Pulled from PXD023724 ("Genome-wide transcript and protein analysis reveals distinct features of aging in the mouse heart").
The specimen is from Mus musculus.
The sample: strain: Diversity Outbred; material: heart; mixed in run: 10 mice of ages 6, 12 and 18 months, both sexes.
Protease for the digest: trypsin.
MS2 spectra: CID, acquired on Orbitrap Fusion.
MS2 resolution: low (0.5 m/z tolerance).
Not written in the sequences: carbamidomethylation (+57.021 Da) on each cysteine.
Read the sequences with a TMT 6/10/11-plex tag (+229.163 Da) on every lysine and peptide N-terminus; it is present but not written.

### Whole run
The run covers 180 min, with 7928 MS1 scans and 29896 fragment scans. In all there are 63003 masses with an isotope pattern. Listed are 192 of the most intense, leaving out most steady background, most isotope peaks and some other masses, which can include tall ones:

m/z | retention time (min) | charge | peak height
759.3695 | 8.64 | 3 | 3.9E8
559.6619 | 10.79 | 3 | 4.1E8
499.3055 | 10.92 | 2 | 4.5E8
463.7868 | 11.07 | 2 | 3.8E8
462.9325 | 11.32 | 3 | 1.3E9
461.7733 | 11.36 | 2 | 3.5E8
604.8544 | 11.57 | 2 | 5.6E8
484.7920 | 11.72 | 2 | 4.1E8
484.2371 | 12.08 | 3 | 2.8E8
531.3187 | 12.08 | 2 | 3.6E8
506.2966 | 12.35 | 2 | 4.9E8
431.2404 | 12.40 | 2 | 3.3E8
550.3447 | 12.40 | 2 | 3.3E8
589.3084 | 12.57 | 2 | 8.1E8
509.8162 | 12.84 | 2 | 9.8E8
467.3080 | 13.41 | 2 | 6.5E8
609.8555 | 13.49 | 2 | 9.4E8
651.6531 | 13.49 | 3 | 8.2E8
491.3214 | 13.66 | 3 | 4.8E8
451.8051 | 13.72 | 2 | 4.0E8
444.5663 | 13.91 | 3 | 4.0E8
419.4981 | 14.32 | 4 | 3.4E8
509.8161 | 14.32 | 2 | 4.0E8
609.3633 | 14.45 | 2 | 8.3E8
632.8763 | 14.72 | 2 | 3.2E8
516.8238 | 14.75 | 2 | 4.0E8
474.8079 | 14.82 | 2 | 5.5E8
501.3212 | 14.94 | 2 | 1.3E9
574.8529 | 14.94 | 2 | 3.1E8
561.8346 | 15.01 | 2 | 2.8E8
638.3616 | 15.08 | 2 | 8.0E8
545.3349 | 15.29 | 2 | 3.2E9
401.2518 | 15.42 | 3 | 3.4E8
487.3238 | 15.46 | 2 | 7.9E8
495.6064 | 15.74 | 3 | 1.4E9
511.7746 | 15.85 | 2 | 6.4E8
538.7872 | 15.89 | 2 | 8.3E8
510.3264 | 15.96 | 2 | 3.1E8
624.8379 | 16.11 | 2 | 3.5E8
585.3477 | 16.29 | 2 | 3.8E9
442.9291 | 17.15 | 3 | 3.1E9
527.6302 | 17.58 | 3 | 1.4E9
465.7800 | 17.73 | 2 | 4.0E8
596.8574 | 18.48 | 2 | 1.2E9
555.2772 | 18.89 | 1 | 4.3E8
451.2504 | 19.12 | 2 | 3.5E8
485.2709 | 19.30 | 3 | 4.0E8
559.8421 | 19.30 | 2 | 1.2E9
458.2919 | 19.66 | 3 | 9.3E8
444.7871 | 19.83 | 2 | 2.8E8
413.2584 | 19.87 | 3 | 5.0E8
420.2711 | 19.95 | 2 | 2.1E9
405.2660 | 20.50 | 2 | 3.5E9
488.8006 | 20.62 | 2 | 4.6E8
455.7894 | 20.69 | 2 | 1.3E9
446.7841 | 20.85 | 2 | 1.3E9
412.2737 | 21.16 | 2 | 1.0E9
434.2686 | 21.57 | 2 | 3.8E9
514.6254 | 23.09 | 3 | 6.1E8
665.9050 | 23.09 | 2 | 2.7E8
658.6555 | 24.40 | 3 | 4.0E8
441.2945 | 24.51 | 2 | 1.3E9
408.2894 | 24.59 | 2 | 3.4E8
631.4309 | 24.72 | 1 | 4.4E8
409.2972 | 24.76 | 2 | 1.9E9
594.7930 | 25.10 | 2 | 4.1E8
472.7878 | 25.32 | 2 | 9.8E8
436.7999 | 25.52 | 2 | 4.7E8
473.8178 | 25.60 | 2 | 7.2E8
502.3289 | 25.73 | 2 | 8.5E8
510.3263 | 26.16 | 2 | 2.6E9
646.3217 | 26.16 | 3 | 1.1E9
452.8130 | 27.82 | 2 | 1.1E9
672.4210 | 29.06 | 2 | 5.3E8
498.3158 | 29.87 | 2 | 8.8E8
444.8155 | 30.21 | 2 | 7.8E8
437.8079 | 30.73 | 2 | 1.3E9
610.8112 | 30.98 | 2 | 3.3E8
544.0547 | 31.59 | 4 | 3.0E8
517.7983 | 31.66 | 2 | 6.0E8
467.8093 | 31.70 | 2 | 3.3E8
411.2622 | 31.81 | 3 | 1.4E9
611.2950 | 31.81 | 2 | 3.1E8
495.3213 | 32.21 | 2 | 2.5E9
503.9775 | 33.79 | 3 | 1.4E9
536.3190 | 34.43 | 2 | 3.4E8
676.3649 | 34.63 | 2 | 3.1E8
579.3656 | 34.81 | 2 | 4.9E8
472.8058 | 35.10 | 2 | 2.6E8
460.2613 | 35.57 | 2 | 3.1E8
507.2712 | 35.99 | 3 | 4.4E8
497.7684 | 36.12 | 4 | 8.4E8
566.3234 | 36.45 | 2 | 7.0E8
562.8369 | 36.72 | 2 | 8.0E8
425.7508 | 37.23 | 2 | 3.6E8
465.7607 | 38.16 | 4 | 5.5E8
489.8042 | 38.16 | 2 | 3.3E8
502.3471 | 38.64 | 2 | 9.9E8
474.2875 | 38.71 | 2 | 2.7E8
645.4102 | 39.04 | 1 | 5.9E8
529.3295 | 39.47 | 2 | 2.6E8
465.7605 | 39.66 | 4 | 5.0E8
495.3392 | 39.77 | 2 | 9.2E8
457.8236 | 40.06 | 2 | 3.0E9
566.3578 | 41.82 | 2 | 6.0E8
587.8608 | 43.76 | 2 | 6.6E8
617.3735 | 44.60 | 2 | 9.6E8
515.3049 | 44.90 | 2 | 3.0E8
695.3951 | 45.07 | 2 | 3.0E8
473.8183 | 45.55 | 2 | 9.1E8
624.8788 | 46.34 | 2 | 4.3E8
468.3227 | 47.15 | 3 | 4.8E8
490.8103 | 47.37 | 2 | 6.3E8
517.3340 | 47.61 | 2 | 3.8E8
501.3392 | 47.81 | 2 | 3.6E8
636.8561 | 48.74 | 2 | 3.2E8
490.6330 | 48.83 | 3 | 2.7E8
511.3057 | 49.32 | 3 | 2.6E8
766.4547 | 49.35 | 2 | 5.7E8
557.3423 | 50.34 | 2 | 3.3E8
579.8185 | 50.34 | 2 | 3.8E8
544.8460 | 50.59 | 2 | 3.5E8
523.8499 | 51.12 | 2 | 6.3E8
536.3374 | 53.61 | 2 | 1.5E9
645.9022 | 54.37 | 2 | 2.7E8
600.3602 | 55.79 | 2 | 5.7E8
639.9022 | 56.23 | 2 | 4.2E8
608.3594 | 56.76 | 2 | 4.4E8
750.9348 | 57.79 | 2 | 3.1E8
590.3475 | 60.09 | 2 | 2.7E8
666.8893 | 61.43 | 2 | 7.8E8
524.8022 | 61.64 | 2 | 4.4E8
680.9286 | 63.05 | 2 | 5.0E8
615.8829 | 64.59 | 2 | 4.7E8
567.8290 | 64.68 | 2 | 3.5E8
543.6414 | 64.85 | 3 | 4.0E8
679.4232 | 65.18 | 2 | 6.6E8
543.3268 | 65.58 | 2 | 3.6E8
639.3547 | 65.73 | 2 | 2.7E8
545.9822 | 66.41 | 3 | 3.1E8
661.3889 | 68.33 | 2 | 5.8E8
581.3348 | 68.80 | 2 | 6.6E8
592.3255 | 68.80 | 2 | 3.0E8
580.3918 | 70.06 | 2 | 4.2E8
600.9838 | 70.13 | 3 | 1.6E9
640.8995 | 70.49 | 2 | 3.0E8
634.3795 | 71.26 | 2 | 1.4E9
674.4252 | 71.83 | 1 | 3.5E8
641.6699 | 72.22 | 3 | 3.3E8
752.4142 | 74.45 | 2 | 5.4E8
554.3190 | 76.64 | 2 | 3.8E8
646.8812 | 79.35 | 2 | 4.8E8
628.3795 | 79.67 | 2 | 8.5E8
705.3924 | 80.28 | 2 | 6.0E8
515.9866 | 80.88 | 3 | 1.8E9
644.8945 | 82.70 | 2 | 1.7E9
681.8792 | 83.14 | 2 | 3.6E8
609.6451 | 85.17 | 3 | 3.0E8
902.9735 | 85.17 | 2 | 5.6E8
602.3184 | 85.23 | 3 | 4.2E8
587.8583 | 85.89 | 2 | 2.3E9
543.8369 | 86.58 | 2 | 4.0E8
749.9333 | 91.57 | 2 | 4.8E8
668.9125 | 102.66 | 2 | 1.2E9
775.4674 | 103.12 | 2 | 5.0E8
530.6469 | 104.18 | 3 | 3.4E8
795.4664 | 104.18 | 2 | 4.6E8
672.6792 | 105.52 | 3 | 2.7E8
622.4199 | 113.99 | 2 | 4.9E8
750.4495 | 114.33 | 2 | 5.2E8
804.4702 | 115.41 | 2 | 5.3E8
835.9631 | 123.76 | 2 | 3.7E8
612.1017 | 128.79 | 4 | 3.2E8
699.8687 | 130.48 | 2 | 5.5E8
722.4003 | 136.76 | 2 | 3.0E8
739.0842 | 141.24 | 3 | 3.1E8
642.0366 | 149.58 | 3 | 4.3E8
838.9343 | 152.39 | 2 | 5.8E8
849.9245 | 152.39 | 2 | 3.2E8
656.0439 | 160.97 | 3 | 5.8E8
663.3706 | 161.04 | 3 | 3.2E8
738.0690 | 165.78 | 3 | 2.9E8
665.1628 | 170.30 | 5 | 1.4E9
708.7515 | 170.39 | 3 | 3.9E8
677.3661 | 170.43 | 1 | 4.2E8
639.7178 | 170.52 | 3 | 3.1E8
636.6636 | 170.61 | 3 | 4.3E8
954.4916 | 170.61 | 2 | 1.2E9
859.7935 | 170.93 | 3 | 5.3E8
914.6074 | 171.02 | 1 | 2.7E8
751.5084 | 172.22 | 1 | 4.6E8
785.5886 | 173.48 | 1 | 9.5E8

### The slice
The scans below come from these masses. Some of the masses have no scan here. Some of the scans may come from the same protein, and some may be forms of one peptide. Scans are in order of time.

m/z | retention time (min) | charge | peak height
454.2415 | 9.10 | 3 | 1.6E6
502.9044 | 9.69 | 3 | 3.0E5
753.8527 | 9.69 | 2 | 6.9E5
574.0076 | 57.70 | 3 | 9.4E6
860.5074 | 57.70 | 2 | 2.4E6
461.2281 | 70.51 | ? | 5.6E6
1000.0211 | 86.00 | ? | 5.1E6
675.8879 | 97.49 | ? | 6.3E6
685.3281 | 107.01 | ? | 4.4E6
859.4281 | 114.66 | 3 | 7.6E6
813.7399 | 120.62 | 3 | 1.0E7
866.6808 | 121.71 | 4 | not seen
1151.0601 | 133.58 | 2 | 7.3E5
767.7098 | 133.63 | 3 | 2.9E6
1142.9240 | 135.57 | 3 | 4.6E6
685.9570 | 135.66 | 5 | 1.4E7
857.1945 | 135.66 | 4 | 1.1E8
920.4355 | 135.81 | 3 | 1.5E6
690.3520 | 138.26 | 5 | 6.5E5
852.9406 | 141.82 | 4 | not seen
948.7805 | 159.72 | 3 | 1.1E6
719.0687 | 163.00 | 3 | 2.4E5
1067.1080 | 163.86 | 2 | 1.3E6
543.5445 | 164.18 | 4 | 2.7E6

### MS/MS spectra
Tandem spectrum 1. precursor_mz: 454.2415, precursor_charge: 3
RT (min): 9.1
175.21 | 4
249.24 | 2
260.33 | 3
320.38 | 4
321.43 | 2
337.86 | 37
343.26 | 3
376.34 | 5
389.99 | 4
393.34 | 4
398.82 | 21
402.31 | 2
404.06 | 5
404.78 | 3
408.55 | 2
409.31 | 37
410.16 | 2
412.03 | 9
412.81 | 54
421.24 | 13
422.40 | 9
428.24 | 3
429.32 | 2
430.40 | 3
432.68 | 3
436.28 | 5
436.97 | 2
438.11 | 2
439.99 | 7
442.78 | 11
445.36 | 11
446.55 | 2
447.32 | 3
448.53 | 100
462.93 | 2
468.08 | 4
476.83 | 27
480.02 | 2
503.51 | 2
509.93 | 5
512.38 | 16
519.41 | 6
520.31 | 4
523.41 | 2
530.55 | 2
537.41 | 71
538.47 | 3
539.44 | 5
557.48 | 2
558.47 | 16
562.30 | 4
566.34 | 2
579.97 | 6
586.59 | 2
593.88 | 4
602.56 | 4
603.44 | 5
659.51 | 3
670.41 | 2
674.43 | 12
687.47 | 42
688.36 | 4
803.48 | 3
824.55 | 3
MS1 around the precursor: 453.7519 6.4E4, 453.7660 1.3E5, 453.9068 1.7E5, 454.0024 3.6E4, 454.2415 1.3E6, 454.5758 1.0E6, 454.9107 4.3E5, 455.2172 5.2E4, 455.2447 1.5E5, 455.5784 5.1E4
Suggested sequence: LSQEHQAYR (0.99)
Peak assignments:
y1: 175.21
y3: 409.31
y4: 537.41
y5: 674.43
y5++: 337.86
y6: 803.48
y8++: 509.93
b1: 343.26
b2: 430.40
b3: 558.47
b4: 687.47
b5: 824.55
b5++: 412.81
b6++: 476.83
b7++: 512.38
b8++: 593.88
parent-H2O+++: 448.53
y3 iso1: 410.16
y4 iso1: 538.47
b4 iso1: 688.36

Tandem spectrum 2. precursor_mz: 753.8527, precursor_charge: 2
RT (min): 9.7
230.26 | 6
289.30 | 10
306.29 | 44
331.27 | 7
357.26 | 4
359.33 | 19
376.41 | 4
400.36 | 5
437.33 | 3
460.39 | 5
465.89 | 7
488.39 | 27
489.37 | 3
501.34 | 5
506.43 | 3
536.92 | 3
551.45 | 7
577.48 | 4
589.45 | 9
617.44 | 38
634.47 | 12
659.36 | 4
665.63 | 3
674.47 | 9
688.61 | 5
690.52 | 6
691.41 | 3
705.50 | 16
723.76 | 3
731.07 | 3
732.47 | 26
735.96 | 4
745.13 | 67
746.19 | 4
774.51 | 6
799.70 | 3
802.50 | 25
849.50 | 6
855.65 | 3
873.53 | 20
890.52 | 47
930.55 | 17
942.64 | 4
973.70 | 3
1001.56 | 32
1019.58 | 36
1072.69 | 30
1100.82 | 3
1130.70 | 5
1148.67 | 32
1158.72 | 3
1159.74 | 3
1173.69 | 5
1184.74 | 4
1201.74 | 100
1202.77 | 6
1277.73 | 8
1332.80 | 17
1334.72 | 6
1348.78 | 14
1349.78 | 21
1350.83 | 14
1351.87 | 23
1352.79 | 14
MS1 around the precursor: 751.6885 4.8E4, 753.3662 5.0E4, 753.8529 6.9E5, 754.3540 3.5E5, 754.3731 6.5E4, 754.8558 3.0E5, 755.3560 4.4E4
Suggested sequence: EEEGQAGAAEMR (0.99)
Peak assignments:
y2: 306.29
y4: 506.43
y5: 577.48
y6: 634.47
y7: 705.50
y9: 890.52
y10: 1019.58
y11: 1148.67
b1: 359.33
b2: 488.39
b3: 617.44
b4: 674.47
b5: 802.50
b6: 873.53
b7: 930.55
b8: 1001.56
b9: 1072.69
b10: 1201.74
b11: 1332.80
y2-NH3: 289.30
y11-H2O: 1130.70
b6-H2O: 855.65
b10-NH3: 1184.74
a1: 331.27
a2: 460.39
a3: 589.45
a5: 774.51
a10: 1173.69
parent-H2O++: 745.13
b10 iso1: 1202.77

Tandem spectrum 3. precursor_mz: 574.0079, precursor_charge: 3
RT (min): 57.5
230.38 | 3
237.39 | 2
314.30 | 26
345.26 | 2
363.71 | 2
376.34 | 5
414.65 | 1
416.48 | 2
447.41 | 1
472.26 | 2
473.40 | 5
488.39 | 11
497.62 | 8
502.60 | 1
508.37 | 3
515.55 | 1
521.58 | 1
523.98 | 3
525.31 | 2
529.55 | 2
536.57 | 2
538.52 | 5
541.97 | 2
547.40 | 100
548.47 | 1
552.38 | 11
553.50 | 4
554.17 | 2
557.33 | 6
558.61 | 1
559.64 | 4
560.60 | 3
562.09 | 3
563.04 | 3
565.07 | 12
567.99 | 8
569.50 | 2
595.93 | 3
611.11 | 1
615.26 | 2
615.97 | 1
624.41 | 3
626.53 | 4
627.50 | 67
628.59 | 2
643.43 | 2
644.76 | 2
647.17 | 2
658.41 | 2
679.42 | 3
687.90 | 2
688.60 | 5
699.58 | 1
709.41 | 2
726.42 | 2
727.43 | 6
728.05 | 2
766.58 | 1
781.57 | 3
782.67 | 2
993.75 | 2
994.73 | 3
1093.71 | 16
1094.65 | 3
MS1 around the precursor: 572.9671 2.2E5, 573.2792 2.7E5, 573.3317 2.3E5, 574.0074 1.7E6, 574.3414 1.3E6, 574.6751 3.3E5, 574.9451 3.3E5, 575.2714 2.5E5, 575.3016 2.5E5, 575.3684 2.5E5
Suggested sequence: ANNPTPGLVPGPK (0.99)
Peak assignments:
y1: 376.34
y2: 473.40
y2++: 237.39
y4: 627.50
y4++: 314.30
y8: 993.75
y8++: 497.62
b4: 626.53
b5: 727.43
b8: 994.73
b9: 1093.71
b9++: 547.40
b10++: 595.93
b11++: 624.41
b9-H2O++: 538.52
y4 iso1: 628.59

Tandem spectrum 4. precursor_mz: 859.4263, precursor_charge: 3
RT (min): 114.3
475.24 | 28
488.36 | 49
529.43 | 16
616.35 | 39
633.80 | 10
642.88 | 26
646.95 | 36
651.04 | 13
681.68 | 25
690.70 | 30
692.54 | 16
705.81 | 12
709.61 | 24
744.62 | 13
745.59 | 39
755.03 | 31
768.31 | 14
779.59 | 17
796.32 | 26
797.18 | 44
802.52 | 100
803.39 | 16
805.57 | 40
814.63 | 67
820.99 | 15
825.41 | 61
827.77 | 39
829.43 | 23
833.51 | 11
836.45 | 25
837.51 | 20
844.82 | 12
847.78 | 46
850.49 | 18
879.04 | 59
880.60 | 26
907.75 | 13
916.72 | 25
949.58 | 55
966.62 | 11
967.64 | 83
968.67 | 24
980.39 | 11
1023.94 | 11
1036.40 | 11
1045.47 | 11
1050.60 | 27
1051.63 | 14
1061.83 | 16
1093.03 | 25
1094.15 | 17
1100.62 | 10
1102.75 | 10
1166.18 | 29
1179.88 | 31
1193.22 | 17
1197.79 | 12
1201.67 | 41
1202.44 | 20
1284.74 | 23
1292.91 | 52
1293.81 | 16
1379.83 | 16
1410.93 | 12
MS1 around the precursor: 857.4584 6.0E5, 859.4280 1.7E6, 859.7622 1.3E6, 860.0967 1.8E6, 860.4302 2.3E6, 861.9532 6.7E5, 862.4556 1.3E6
Suggested sequence: TVVYSTSPDISFTFGEQNQAR (0.99)
Peak assignments:
y4: 488.36
y5: 616.35
y6: 745.59
y7: 802.52
y8: 949.58
y9: 1050.60
y10: 1197.79
y11: 1284.74
y11++: 642.88
y14++: 805.57
b3: 529.43
b4: 692.54
b5: 779.59
b6: 880.60
b7: 967.64
b10: 1292.91
b10++: 646.95
b11: 1379.83
b13++: 814.63
b15++: 916.72
b17++: 1045.47
b19++: 1166.18
b20++: 1201.67
b11-H2O++: 681.68
b12-H2O++: 755.03
b14-H2O++: 879.04
b15-H2O++: 907.75
y7 iso1: 803.39
b7 iso1: 968.67
y9 iso1: 1051.63
b10 iso1: 1293.81

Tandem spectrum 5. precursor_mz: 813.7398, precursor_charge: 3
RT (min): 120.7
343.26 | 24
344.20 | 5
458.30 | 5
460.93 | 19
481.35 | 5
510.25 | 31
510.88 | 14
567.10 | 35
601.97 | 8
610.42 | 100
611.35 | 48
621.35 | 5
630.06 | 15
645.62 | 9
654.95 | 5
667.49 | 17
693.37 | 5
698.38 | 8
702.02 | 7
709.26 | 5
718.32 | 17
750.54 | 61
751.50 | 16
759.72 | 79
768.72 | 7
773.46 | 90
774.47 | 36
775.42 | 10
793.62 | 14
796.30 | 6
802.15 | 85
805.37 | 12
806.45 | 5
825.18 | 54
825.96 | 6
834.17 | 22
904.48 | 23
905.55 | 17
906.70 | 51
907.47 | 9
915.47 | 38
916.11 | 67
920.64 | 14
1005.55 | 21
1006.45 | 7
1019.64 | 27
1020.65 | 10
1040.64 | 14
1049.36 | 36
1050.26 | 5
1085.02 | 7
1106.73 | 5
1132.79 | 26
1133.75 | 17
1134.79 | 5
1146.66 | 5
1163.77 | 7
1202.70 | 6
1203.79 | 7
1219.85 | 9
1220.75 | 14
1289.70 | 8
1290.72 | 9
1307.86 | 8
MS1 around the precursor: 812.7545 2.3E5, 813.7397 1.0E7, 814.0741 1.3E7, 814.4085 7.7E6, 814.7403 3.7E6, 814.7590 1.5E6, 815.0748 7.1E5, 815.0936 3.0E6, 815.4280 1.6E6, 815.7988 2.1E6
Suggested sequence: DLYANNVLSGGTTMYPGIAD(-18.01)R (0.85)
Peak assignments:
y3: 343.26
y6: 610.42
y7: 773.46
y8: 904.48
y9: 1005.55
y10: 1106.73
y11: 1163.77
y12: 1220.75
b2: 458.30
b3: 621.35
b6: 920.64
b6++: 460.93
b7: 1019.64
b8: 1132.79
b8++: 567.10
b9: 1219.85
b11++: 667.49
b12++: 718.32
b13++: 768.72
b14++: 834.17
b15++: 915.47
b18++: 1049.36
y11-NH3: 1146.66
y12-H2O++: 601.97
y13-H2O: 1289.70
y13-H2O++: 645.62
y14-H2O++: 702.02
b10-H2O++: 630.06
b14-H2O++: 825.18
b15-H2O++: 906.70
y6 iso1: 611.35
y7 iso1: 774.47
y9 iso1: 1006.45
b7 iso1: 1020.65
b8 iso1: 1133.75

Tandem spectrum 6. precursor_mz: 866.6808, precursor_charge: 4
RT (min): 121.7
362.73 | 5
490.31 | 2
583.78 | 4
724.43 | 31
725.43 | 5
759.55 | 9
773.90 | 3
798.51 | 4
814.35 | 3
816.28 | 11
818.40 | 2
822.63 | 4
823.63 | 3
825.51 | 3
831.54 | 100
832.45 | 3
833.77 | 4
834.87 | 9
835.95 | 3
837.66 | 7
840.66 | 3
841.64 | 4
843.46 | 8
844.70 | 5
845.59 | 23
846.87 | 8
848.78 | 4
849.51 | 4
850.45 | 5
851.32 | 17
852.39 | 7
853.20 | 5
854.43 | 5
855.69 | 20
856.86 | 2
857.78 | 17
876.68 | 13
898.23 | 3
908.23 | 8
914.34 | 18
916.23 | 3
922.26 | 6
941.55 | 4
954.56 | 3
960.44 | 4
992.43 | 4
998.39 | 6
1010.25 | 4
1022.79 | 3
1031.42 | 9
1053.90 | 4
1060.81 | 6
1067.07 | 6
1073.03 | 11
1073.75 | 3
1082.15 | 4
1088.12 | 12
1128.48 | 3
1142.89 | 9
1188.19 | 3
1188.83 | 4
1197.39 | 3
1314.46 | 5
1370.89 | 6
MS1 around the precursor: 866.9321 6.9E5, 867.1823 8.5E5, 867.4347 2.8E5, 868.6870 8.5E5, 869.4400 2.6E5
Suggested sequence: TTGIVLDSGDGVTHNVPIYEGYALPHAIMR with a calcium ion in place of two protons (+37.947 Da) (unlocalised) (0.90)
Peak assignments:
y4: 490.31
y6: 724.43
y7: 837.66
y10: 1128.48
y14++: 834.87
y16++: 941.55
y18++: 1060.81
y20+++: 759.55
b9: 1073.75
b24++: 1370.89
y6 iso1: 725.43

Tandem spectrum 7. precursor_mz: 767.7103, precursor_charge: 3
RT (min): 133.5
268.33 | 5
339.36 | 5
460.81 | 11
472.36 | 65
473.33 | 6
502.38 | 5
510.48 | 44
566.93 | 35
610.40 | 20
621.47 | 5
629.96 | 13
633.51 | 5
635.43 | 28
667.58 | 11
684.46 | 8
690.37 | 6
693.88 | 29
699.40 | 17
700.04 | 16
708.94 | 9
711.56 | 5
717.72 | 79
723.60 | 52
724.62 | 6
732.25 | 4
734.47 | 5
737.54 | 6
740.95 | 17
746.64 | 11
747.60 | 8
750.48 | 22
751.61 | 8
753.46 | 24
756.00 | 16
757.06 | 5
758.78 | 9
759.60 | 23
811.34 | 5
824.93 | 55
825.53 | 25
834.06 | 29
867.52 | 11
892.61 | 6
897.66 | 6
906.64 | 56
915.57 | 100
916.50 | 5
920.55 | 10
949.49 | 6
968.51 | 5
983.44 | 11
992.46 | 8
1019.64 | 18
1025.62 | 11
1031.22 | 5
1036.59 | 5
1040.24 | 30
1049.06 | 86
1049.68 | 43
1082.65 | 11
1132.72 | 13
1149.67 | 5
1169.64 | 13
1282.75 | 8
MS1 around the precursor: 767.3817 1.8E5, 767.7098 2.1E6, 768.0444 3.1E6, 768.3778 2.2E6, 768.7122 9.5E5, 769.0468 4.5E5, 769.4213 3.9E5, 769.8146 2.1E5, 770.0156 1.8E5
Compared with scan 5, this peptide measures about 138.09 Da lighter. Recurring here: scan 5's b6++, b7, b8, b8++, b11++, b14++, b15++ and b18++. Shifted by that mass: scan 5's y6 to 472.36 (y5 here), y7 to 635.43 (y6 here), y9 to 867.52 (y8 here), y10 to 968.51 (y9 here), y11 to 1025.62 (y10 here).
Suggested sequence: DLYANNVLSGGTTMYPGIAD (0.90)
Peak assignments:
y5: 472.36
y6: 635.43
y8: 867.52
y9: 968.51
y10: 1025.62
y11: 1082.65
y12: 1169.64
y13: 1282.75
b3: 621.47
b6: 920.55
b6++: 460.81
b7: 1019.64
b7++: 510.48
b8: 1132.72
b8++: 566.93
b9++: 610.40
b11++: 667.58
b12++: 717.72
b14++: 834.06
b15++: 915.57
b18++: 1049.06
b10-H2O++: 629.96
b12-H2O++: 708.94
b13-H2O++: 759.60
b14-H2O++: 824.93
b15-H2O++: 906.64
b18-H2O++: 1040.24
a6: 892.61
y5 iso1: 473.33

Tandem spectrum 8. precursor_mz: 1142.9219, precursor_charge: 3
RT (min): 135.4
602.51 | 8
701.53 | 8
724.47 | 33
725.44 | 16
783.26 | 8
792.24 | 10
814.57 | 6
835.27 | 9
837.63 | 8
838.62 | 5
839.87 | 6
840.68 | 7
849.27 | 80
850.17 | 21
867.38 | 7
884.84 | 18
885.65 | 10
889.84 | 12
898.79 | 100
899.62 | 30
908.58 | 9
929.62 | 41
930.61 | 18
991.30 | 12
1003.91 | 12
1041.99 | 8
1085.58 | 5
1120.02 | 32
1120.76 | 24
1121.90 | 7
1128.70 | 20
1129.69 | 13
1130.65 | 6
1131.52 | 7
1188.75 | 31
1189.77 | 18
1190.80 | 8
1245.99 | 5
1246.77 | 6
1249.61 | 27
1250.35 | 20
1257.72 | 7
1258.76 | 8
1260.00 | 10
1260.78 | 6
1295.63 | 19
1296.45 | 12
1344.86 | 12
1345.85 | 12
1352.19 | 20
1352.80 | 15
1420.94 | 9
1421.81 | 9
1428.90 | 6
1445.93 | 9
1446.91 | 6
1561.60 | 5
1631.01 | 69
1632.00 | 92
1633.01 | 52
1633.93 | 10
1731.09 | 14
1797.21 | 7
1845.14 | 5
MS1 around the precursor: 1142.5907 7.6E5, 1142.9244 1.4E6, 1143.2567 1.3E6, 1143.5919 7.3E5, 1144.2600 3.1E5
Against scan 6, the neutral mass is about 36.95 Da lighter. Shared peaks include that scan's y6, y7 and y10. Moved by the same mass, divided by the ion's charge: scan 6's b24++ to 1352.19.
Suggested sequence: TTGIVLDSGDGVTHN(+0.98)VPIYEGYALPHAIMR (0.85)
Peak assignments:
y6: 724.47
y7: 837.63
y8: 908.58
y10: 1128.70
y11: 1257.72
y12: 1420.94
y14: 1631.01
y16: 1845.14
y20++: 1120.02
y23++: 1249.61
b4: 602.51
b5: 701.53
b6: 814.57
b7: 929.62
b10: 1188.75
b12: 1344.86
b13: 1445.93
b14++: 792.24
b15++: 849.27
b16: 1797.21
b16++: 898.79
b19++: 1085.58
b23++: 1295.63
b24++: 1352.19
b28++: 1561.60
b15-H2O++: 840.68
b27+++ or b18++: 1003.91
y6 iso1: 725.44
b7 iso1: 930.61
y10 iso1: 1129.69
b10 iso1: 1189.77
b12 iso1: 1345.85
y12 iso1: 1421.81
b13 iso1: 1446.91

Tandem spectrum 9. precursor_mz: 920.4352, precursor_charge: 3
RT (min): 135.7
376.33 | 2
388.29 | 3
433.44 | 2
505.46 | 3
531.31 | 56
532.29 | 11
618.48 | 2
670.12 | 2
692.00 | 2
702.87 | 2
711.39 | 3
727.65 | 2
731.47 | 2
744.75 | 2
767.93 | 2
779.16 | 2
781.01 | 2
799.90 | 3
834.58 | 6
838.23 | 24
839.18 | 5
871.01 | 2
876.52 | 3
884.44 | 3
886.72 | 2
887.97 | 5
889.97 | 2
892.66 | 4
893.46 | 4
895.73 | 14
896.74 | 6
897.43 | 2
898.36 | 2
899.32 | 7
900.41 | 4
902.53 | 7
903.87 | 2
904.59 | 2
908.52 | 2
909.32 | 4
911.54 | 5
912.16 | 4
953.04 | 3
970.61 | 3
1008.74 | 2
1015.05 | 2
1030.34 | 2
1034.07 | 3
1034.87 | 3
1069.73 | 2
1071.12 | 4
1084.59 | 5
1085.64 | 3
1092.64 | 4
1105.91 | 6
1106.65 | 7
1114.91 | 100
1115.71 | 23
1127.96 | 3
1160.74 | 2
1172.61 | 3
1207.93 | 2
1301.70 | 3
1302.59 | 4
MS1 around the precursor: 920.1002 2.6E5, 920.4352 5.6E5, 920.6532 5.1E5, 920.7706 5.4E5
Suggested sequence: no reliable match

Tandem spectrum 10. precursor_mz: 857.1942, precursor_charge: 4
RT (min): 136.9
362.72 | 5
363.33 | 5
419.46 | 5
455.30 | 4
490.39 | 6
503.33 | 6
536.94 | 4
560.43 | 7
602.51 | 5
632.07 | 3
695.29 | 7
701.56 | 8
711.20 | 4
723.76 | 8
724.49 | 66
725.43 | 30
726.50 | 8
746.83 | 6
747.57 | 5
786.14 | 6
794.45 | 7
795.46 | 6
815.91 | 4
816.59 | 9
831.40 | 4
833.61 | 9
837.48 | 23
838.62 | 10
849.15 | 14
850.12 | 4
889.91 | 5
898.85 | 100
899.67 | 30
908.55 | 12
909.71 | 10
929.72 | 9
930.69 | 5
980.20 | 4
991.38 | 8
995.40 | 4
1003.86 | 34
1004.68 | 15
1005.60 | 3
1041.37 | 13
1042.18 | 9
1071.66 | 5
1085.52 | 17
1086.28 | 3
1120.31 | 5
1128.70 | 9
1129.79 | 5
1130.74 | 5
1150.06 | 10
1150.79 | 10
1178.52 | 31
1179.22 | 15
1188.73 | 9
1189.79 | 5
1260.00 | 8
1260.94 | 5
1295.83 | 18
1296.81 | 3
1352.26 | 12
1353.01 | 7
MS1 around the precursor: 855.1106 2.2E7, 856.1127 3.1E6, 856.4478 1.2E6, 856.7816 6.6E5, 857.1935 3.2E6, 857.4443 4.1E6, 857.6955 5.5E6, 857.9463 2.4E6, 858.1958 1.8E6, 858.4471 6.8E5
Relative to scan 8, the neutral mass is about 1.00 Da lighter. Shared peaks include scan 8's b10, b15++, b16++, b19++, y6, y7, y8 and y10.
Suggested sequence: TTGIVLDSGDGVTHNVPIYEGYALPHAIMR (0.99)
Peak assignments:
y4: 490.39
y6: 724.49
y7: 837.48
y8: 908.55
y9: 1071.66
y10: 1128.70
y17++: 991.38
b4: 602.51
b5: 701.56
b7: 929.72
b10: 1188.73
b15++: 849.15
b16++: 898.85
b18++: 1003.86
b19++: 1085.52
b20++: 1150.06
b21++: 1178.52
y18++ or b28+++: 1041.37
y6 iso1: 725.43
y7 iso1: 838.62
b7 iso1: 930.69
y10 iso1: 1129.79
b10 iso1: 1189.79

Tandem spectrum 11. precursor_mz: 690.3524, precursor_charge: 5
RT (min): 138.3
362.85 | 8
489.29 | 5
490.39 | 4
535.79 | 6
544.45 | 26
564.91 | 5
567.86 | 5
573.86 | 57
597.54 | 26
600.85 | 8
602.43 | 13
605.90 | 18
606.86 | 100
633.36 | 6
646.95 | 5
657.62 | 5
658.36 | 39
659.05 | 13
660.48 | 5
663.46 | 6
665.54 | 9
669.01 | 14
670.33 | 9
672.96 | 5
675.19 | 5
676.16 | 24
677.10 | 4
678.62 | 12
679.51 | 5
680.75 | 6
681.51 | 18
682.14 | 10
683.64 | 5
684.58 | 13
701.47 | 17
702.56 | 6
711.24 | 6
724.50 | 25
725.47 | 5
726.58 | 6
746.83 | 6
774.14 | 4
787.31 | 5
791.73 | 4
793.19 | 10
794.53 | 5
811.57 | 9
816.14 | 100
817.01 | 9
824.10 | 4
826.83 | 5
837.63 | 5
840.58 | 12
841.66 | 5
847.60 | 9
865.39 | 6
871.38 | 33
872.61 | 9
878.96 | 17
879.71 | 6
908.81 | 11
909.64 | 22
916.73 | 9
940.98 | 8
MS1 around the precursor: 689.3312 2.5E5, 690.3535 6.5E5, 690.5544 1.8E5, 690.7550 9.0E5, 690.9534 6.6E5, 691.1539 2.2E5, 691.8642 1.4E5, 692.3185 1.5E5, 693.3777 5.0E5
Suggested sequence: unassigned

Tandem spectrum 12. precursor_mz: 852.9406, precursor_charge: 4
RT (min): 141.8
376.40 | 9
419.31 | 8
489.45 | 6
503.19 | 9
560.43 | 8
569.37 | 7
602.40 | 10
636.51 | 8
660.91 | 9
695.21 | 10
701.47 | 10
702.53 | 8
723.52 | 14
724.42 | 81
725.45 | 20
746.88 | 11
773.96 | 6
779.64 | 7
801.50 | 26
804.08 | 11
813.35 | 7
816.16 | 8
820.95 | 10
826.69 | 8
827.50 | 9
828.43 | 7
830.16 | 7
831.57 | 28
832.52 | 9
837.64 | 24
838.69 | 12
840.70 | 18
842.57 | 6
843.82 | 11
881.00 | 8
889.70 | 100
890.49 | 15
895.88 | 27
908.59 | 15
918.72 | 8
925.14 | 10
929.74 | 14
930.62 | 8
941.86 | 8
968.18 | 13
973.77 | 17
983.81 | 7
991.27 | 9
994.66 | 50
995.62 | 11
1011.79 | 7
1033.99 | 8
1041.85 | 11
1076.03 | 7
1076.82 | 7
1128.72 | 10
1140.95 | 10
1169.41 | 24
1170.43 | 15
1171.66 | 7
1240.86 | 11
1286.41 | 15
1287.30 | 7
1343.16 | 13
Suggested sequence: unidentified

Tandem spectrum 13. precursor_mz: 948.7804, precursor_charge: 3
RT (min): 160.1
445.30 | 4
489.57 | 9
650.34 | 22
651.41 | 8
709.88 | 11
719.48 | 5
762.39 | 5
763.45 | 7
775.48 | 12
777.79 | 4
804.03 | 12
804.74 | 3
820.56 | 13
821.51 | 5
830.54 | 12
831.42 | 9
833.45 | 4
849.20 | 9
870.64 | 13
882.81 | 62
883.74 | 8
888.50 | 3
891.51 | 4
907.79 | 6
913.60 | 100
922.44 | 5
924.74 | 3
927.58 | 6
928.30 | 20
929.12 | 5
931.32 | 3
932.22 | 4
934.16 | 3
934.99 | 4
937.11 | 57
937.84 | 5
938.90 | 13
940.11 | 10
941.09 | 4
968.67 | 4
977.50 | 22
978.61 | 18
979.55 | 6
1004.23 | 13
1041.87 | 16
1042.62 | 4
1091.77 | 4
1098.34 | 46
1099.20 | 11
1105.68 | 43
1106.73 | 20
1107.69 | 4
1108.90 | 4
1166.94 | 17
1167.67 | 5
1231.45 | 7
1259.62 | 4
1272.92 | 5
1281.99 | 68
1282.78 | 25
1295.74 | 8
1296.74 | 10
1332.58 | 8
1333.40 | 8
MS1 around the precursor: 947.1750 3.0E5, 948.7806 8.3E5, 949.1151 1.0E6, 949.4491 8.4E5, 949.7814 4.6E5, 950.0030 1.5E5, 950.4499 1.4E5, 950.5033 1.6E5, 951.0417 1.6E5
Suggested sequence: CPETLFQPSFIGMESAGIHETTY (0.99)
Peak assignments:
y5: 650.34
y6: 763.45
y7: 820.56
y8: 891.51
y12: 1295.74
y16++: 870.64
b5: 830.54
b7: 1105.68
b11++: 775.48
b12++: 804.03
b14++: 934.16
b17++: 1041.87
b18++: 1098.34
b19++: 1166.94
b21++: 1281.99
b22++: 1332.58
b15-H2O++: 968.67
b16-H2O++: 1004.23
b6 or b15++: 977.50
y5 iso1: 651.41
y7 iso1: 821.51
b7 iso1: 1106.73

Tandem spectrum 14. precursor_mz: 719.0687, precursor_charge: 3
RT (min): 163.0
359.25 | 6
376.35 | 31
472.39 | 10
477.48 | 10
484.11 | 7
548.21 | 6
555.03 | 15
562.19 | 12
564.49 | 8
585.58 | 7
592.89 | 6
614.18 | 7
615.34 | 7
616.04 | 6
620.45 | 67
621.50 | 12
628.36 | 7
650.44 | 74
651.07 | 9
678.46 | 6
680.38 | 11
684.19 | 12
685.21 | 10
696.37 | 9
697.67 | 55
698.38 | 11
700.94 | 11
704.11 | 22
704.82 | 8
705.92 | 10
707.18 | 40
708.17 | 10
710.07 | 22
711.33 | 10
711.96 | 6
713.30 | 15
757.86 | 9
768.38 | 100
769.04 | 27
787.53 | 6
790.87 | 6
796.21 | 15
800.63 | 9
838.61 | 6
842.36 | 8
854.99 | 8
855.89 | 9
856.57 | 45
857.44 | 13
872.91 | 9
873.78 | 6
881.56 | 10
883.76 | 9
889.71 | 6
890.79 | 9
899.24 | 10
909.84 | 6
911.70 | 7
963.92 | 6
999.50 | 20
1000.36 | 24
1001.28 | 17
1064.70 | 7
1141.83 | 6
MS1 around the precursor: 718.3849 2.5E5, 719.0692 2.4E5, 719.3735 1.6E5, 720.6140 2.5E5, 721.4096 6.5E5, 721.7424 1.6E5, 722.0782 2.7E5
Suggested sequence: EILVGDVGATITDPFK with a sodium ion in place of a proton (+21.982 Da) (unlocalised) (0.90)
Peak assignments:
y1: 376.35
y3: 620.45
y10++: 650.44
y15++: 899.24
b1: 359.25
b2: 472.39
b3: 585.58
b6: 856.57
b13++: 768.38
b6-H2O: 838.61
b15-H2O++: 881.56
b15++ or y15-NH3++: 890.79
parent-H2O+++: 713.30
y3 iso1: 621.50
b6 iso1: 857.44

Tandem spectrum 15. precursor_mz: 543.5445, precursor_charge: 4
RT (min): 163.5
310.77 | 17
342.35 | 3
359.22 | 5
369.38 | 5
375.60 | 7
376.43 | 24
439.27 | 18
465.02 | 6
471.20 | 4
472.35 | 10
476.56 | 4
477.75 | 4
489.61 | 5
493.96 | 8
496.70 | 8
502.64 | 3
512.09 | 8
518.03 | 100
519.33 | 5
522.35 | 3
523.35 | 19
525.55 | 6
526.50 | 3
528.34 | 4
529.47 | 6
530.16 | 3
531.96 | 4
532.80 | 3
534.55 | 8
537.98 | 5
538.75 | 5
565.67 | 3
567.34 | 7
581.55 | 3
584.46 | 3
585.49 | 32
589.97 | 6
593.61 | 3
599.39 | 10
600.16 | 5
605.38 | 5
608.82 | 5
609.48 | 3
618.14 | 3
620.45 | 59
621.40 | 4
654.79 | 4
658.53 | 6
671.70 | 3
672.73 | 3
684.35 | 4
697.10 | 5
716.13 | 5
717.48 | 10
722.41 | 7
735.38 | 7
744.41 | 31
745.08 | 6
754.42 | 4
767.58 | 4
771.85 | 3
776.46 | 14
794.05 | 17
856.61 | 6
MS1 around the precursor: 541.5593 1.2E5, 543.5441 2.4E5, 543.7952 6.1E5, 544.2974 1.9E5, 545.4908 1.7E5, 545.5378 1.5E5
Suggested sequence: no reliable match

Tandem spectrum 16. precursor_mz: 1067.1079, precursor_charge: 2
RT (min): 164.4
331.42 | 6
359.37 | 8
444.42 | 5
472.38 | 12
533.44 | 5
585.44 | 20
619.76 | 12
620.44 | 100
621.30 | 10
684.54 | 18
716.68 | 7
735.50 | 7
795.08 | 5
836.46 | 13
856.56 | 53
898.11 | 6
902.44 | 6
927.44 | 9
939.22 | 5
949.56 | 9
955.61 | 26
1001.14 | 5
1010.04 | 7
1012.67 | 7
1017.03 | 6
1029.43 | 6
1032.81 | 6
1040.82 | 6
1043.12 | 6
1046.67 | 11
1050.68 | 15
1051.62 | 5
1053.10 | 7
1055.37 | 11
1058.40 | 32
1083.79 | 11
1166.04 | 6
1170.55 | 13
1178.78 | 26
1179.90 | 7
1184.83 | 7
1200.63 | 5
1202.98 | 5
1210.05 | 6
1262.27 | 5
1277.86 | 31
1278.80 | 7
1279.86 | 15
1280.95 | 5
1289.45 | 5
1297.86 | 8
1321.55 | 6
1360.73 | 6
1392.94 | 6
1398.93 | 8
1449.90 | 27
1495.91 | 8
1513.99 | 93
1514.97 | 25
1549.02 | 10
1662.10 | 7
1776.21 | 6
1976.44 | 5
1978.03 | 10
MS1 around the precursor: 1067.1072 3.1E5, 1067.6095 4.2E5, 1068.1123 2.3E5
Against scan 14, this peptide measures about 21.98 Da lighter. The peaks in common include that scan's b2, b3, b6 and y3.
Suggested sequence: EILVGDVGATITDPFK (0.99)
Peak assignments:
y3: 620.44
y4: 735.50
y5: 836.46
y6: 949.56
y7: 1050.68
y9: 1178.78
y10: 1277.86
y11: 1392.94
y12: 1449.90
y13: 1549.02
y14: 1662.10
b2: 472.38
b3: 585.44
b4: 684.54
b6: 856.56
b7: 955.61
b8: 1012.67
b9: 1083.79
b10: 1184.83
b11: 1297.86
b12: 1398.93
b13: 1513.99
y7-H2O: 1032.81
b11-H2O: 1279.86
b13-H2O: 1495.91
a1: 331.42
a2: 444.42
parent-H2O++: 1058.40
y3 iso1: 621.30
y7 iso1: 1051.62
y9 iso1: 1179.90
y10 iso1: 1278.80
b11-H2O iso1: 1280.95
b13 iso1: 1514.97

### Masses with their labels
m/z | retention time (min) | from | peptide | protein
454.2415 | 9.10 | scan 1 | LSQEHQAYR | Nudt2
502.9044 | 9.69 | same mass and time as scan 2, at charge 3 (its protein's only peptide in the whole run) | EEEGQAGAAEMR | Cdk5rap3 (rests on one peptide)
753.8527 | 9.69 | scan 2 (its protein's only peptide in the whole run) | EEEGQAGAAEMR | Cdk5rap3 (rests on one peptide)
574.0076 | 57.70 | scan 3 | ANNPTPGLVPGPK | Art3
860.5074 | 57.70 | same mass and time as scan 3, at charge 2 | ANNPTPGLVPGPK | Art3
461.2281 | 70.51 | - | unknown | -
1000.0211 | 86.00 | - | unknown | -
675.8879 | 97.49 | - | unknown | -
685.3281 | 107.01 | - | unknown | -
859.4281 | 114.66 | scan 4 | TVVYSTSPDISFTFGEQNQAR | Art3
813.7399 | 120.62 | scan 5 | DLYANNVLSGGTTMYPGIAD(-18.01)R | Acta2 (or a close relative)
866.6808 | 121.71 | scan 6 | TTGIVLDSGDGVTHNVPIYEGYALPHAIMR, carrying a calcium ion in place of two protons (+37.947 Da) at an undetermined site | Acta2 (or a close relative)
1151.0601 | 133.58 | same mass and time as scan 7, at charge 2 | DLYANNVLSGGTTMYPGIAD | Acta2 (or a close relative)
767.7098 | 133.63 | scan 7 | DLYANNVLSGGTTMYPGIAD | Acta2 (or a close relative)
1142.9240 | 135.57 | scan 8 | TTGIVLDSGDGVTHN(+0.98)VPIYEGYALPHAIMR | Acta2 (or a close relative)
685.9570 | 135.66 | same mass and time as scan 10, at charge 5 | TTGIVLDSGDGVTHNVPIYEGYALPHAIMR | Acta2 (or a close relative)
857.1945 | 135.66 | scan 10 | TTGIVLDSGDGVTHNVPIYEGYALPHAIMR | Acta2 (or a close relative)
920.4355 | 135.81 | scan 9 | unknown | -
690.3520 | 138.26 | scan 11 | unknown | -
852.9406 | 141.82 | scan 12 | unknown | -
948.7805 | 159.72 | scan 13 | CPETLFQPSFIGMESAGIHETTY | Acta2 (or a close relative)
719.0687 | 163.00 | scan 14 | EILVGDVGATITDPFK and a sodium ion in place of a proton (+21.982 Da), position not fixed by the fragments | Dstn
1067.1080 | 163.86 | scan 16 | EILVGDVGATITDPFK | Dstn
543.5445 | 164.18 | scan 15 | unknown | -

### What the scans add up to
- Scans 3 and 4: 2 peptides of Ecto-ADP-ribosyltransferase 3 (Art3, Q8R2G4). These scans cover residues 159-179 and 327-339 of its 371 residues.
- Scans 5, 6, 7, 8, 10 and 13: 4 peptides of Actin, aortic smooth muscle (Acta2, P62737). These scans cover residues 150-179, 259-281 and 294-314 of its 377 residues. Each could also come from a close relative.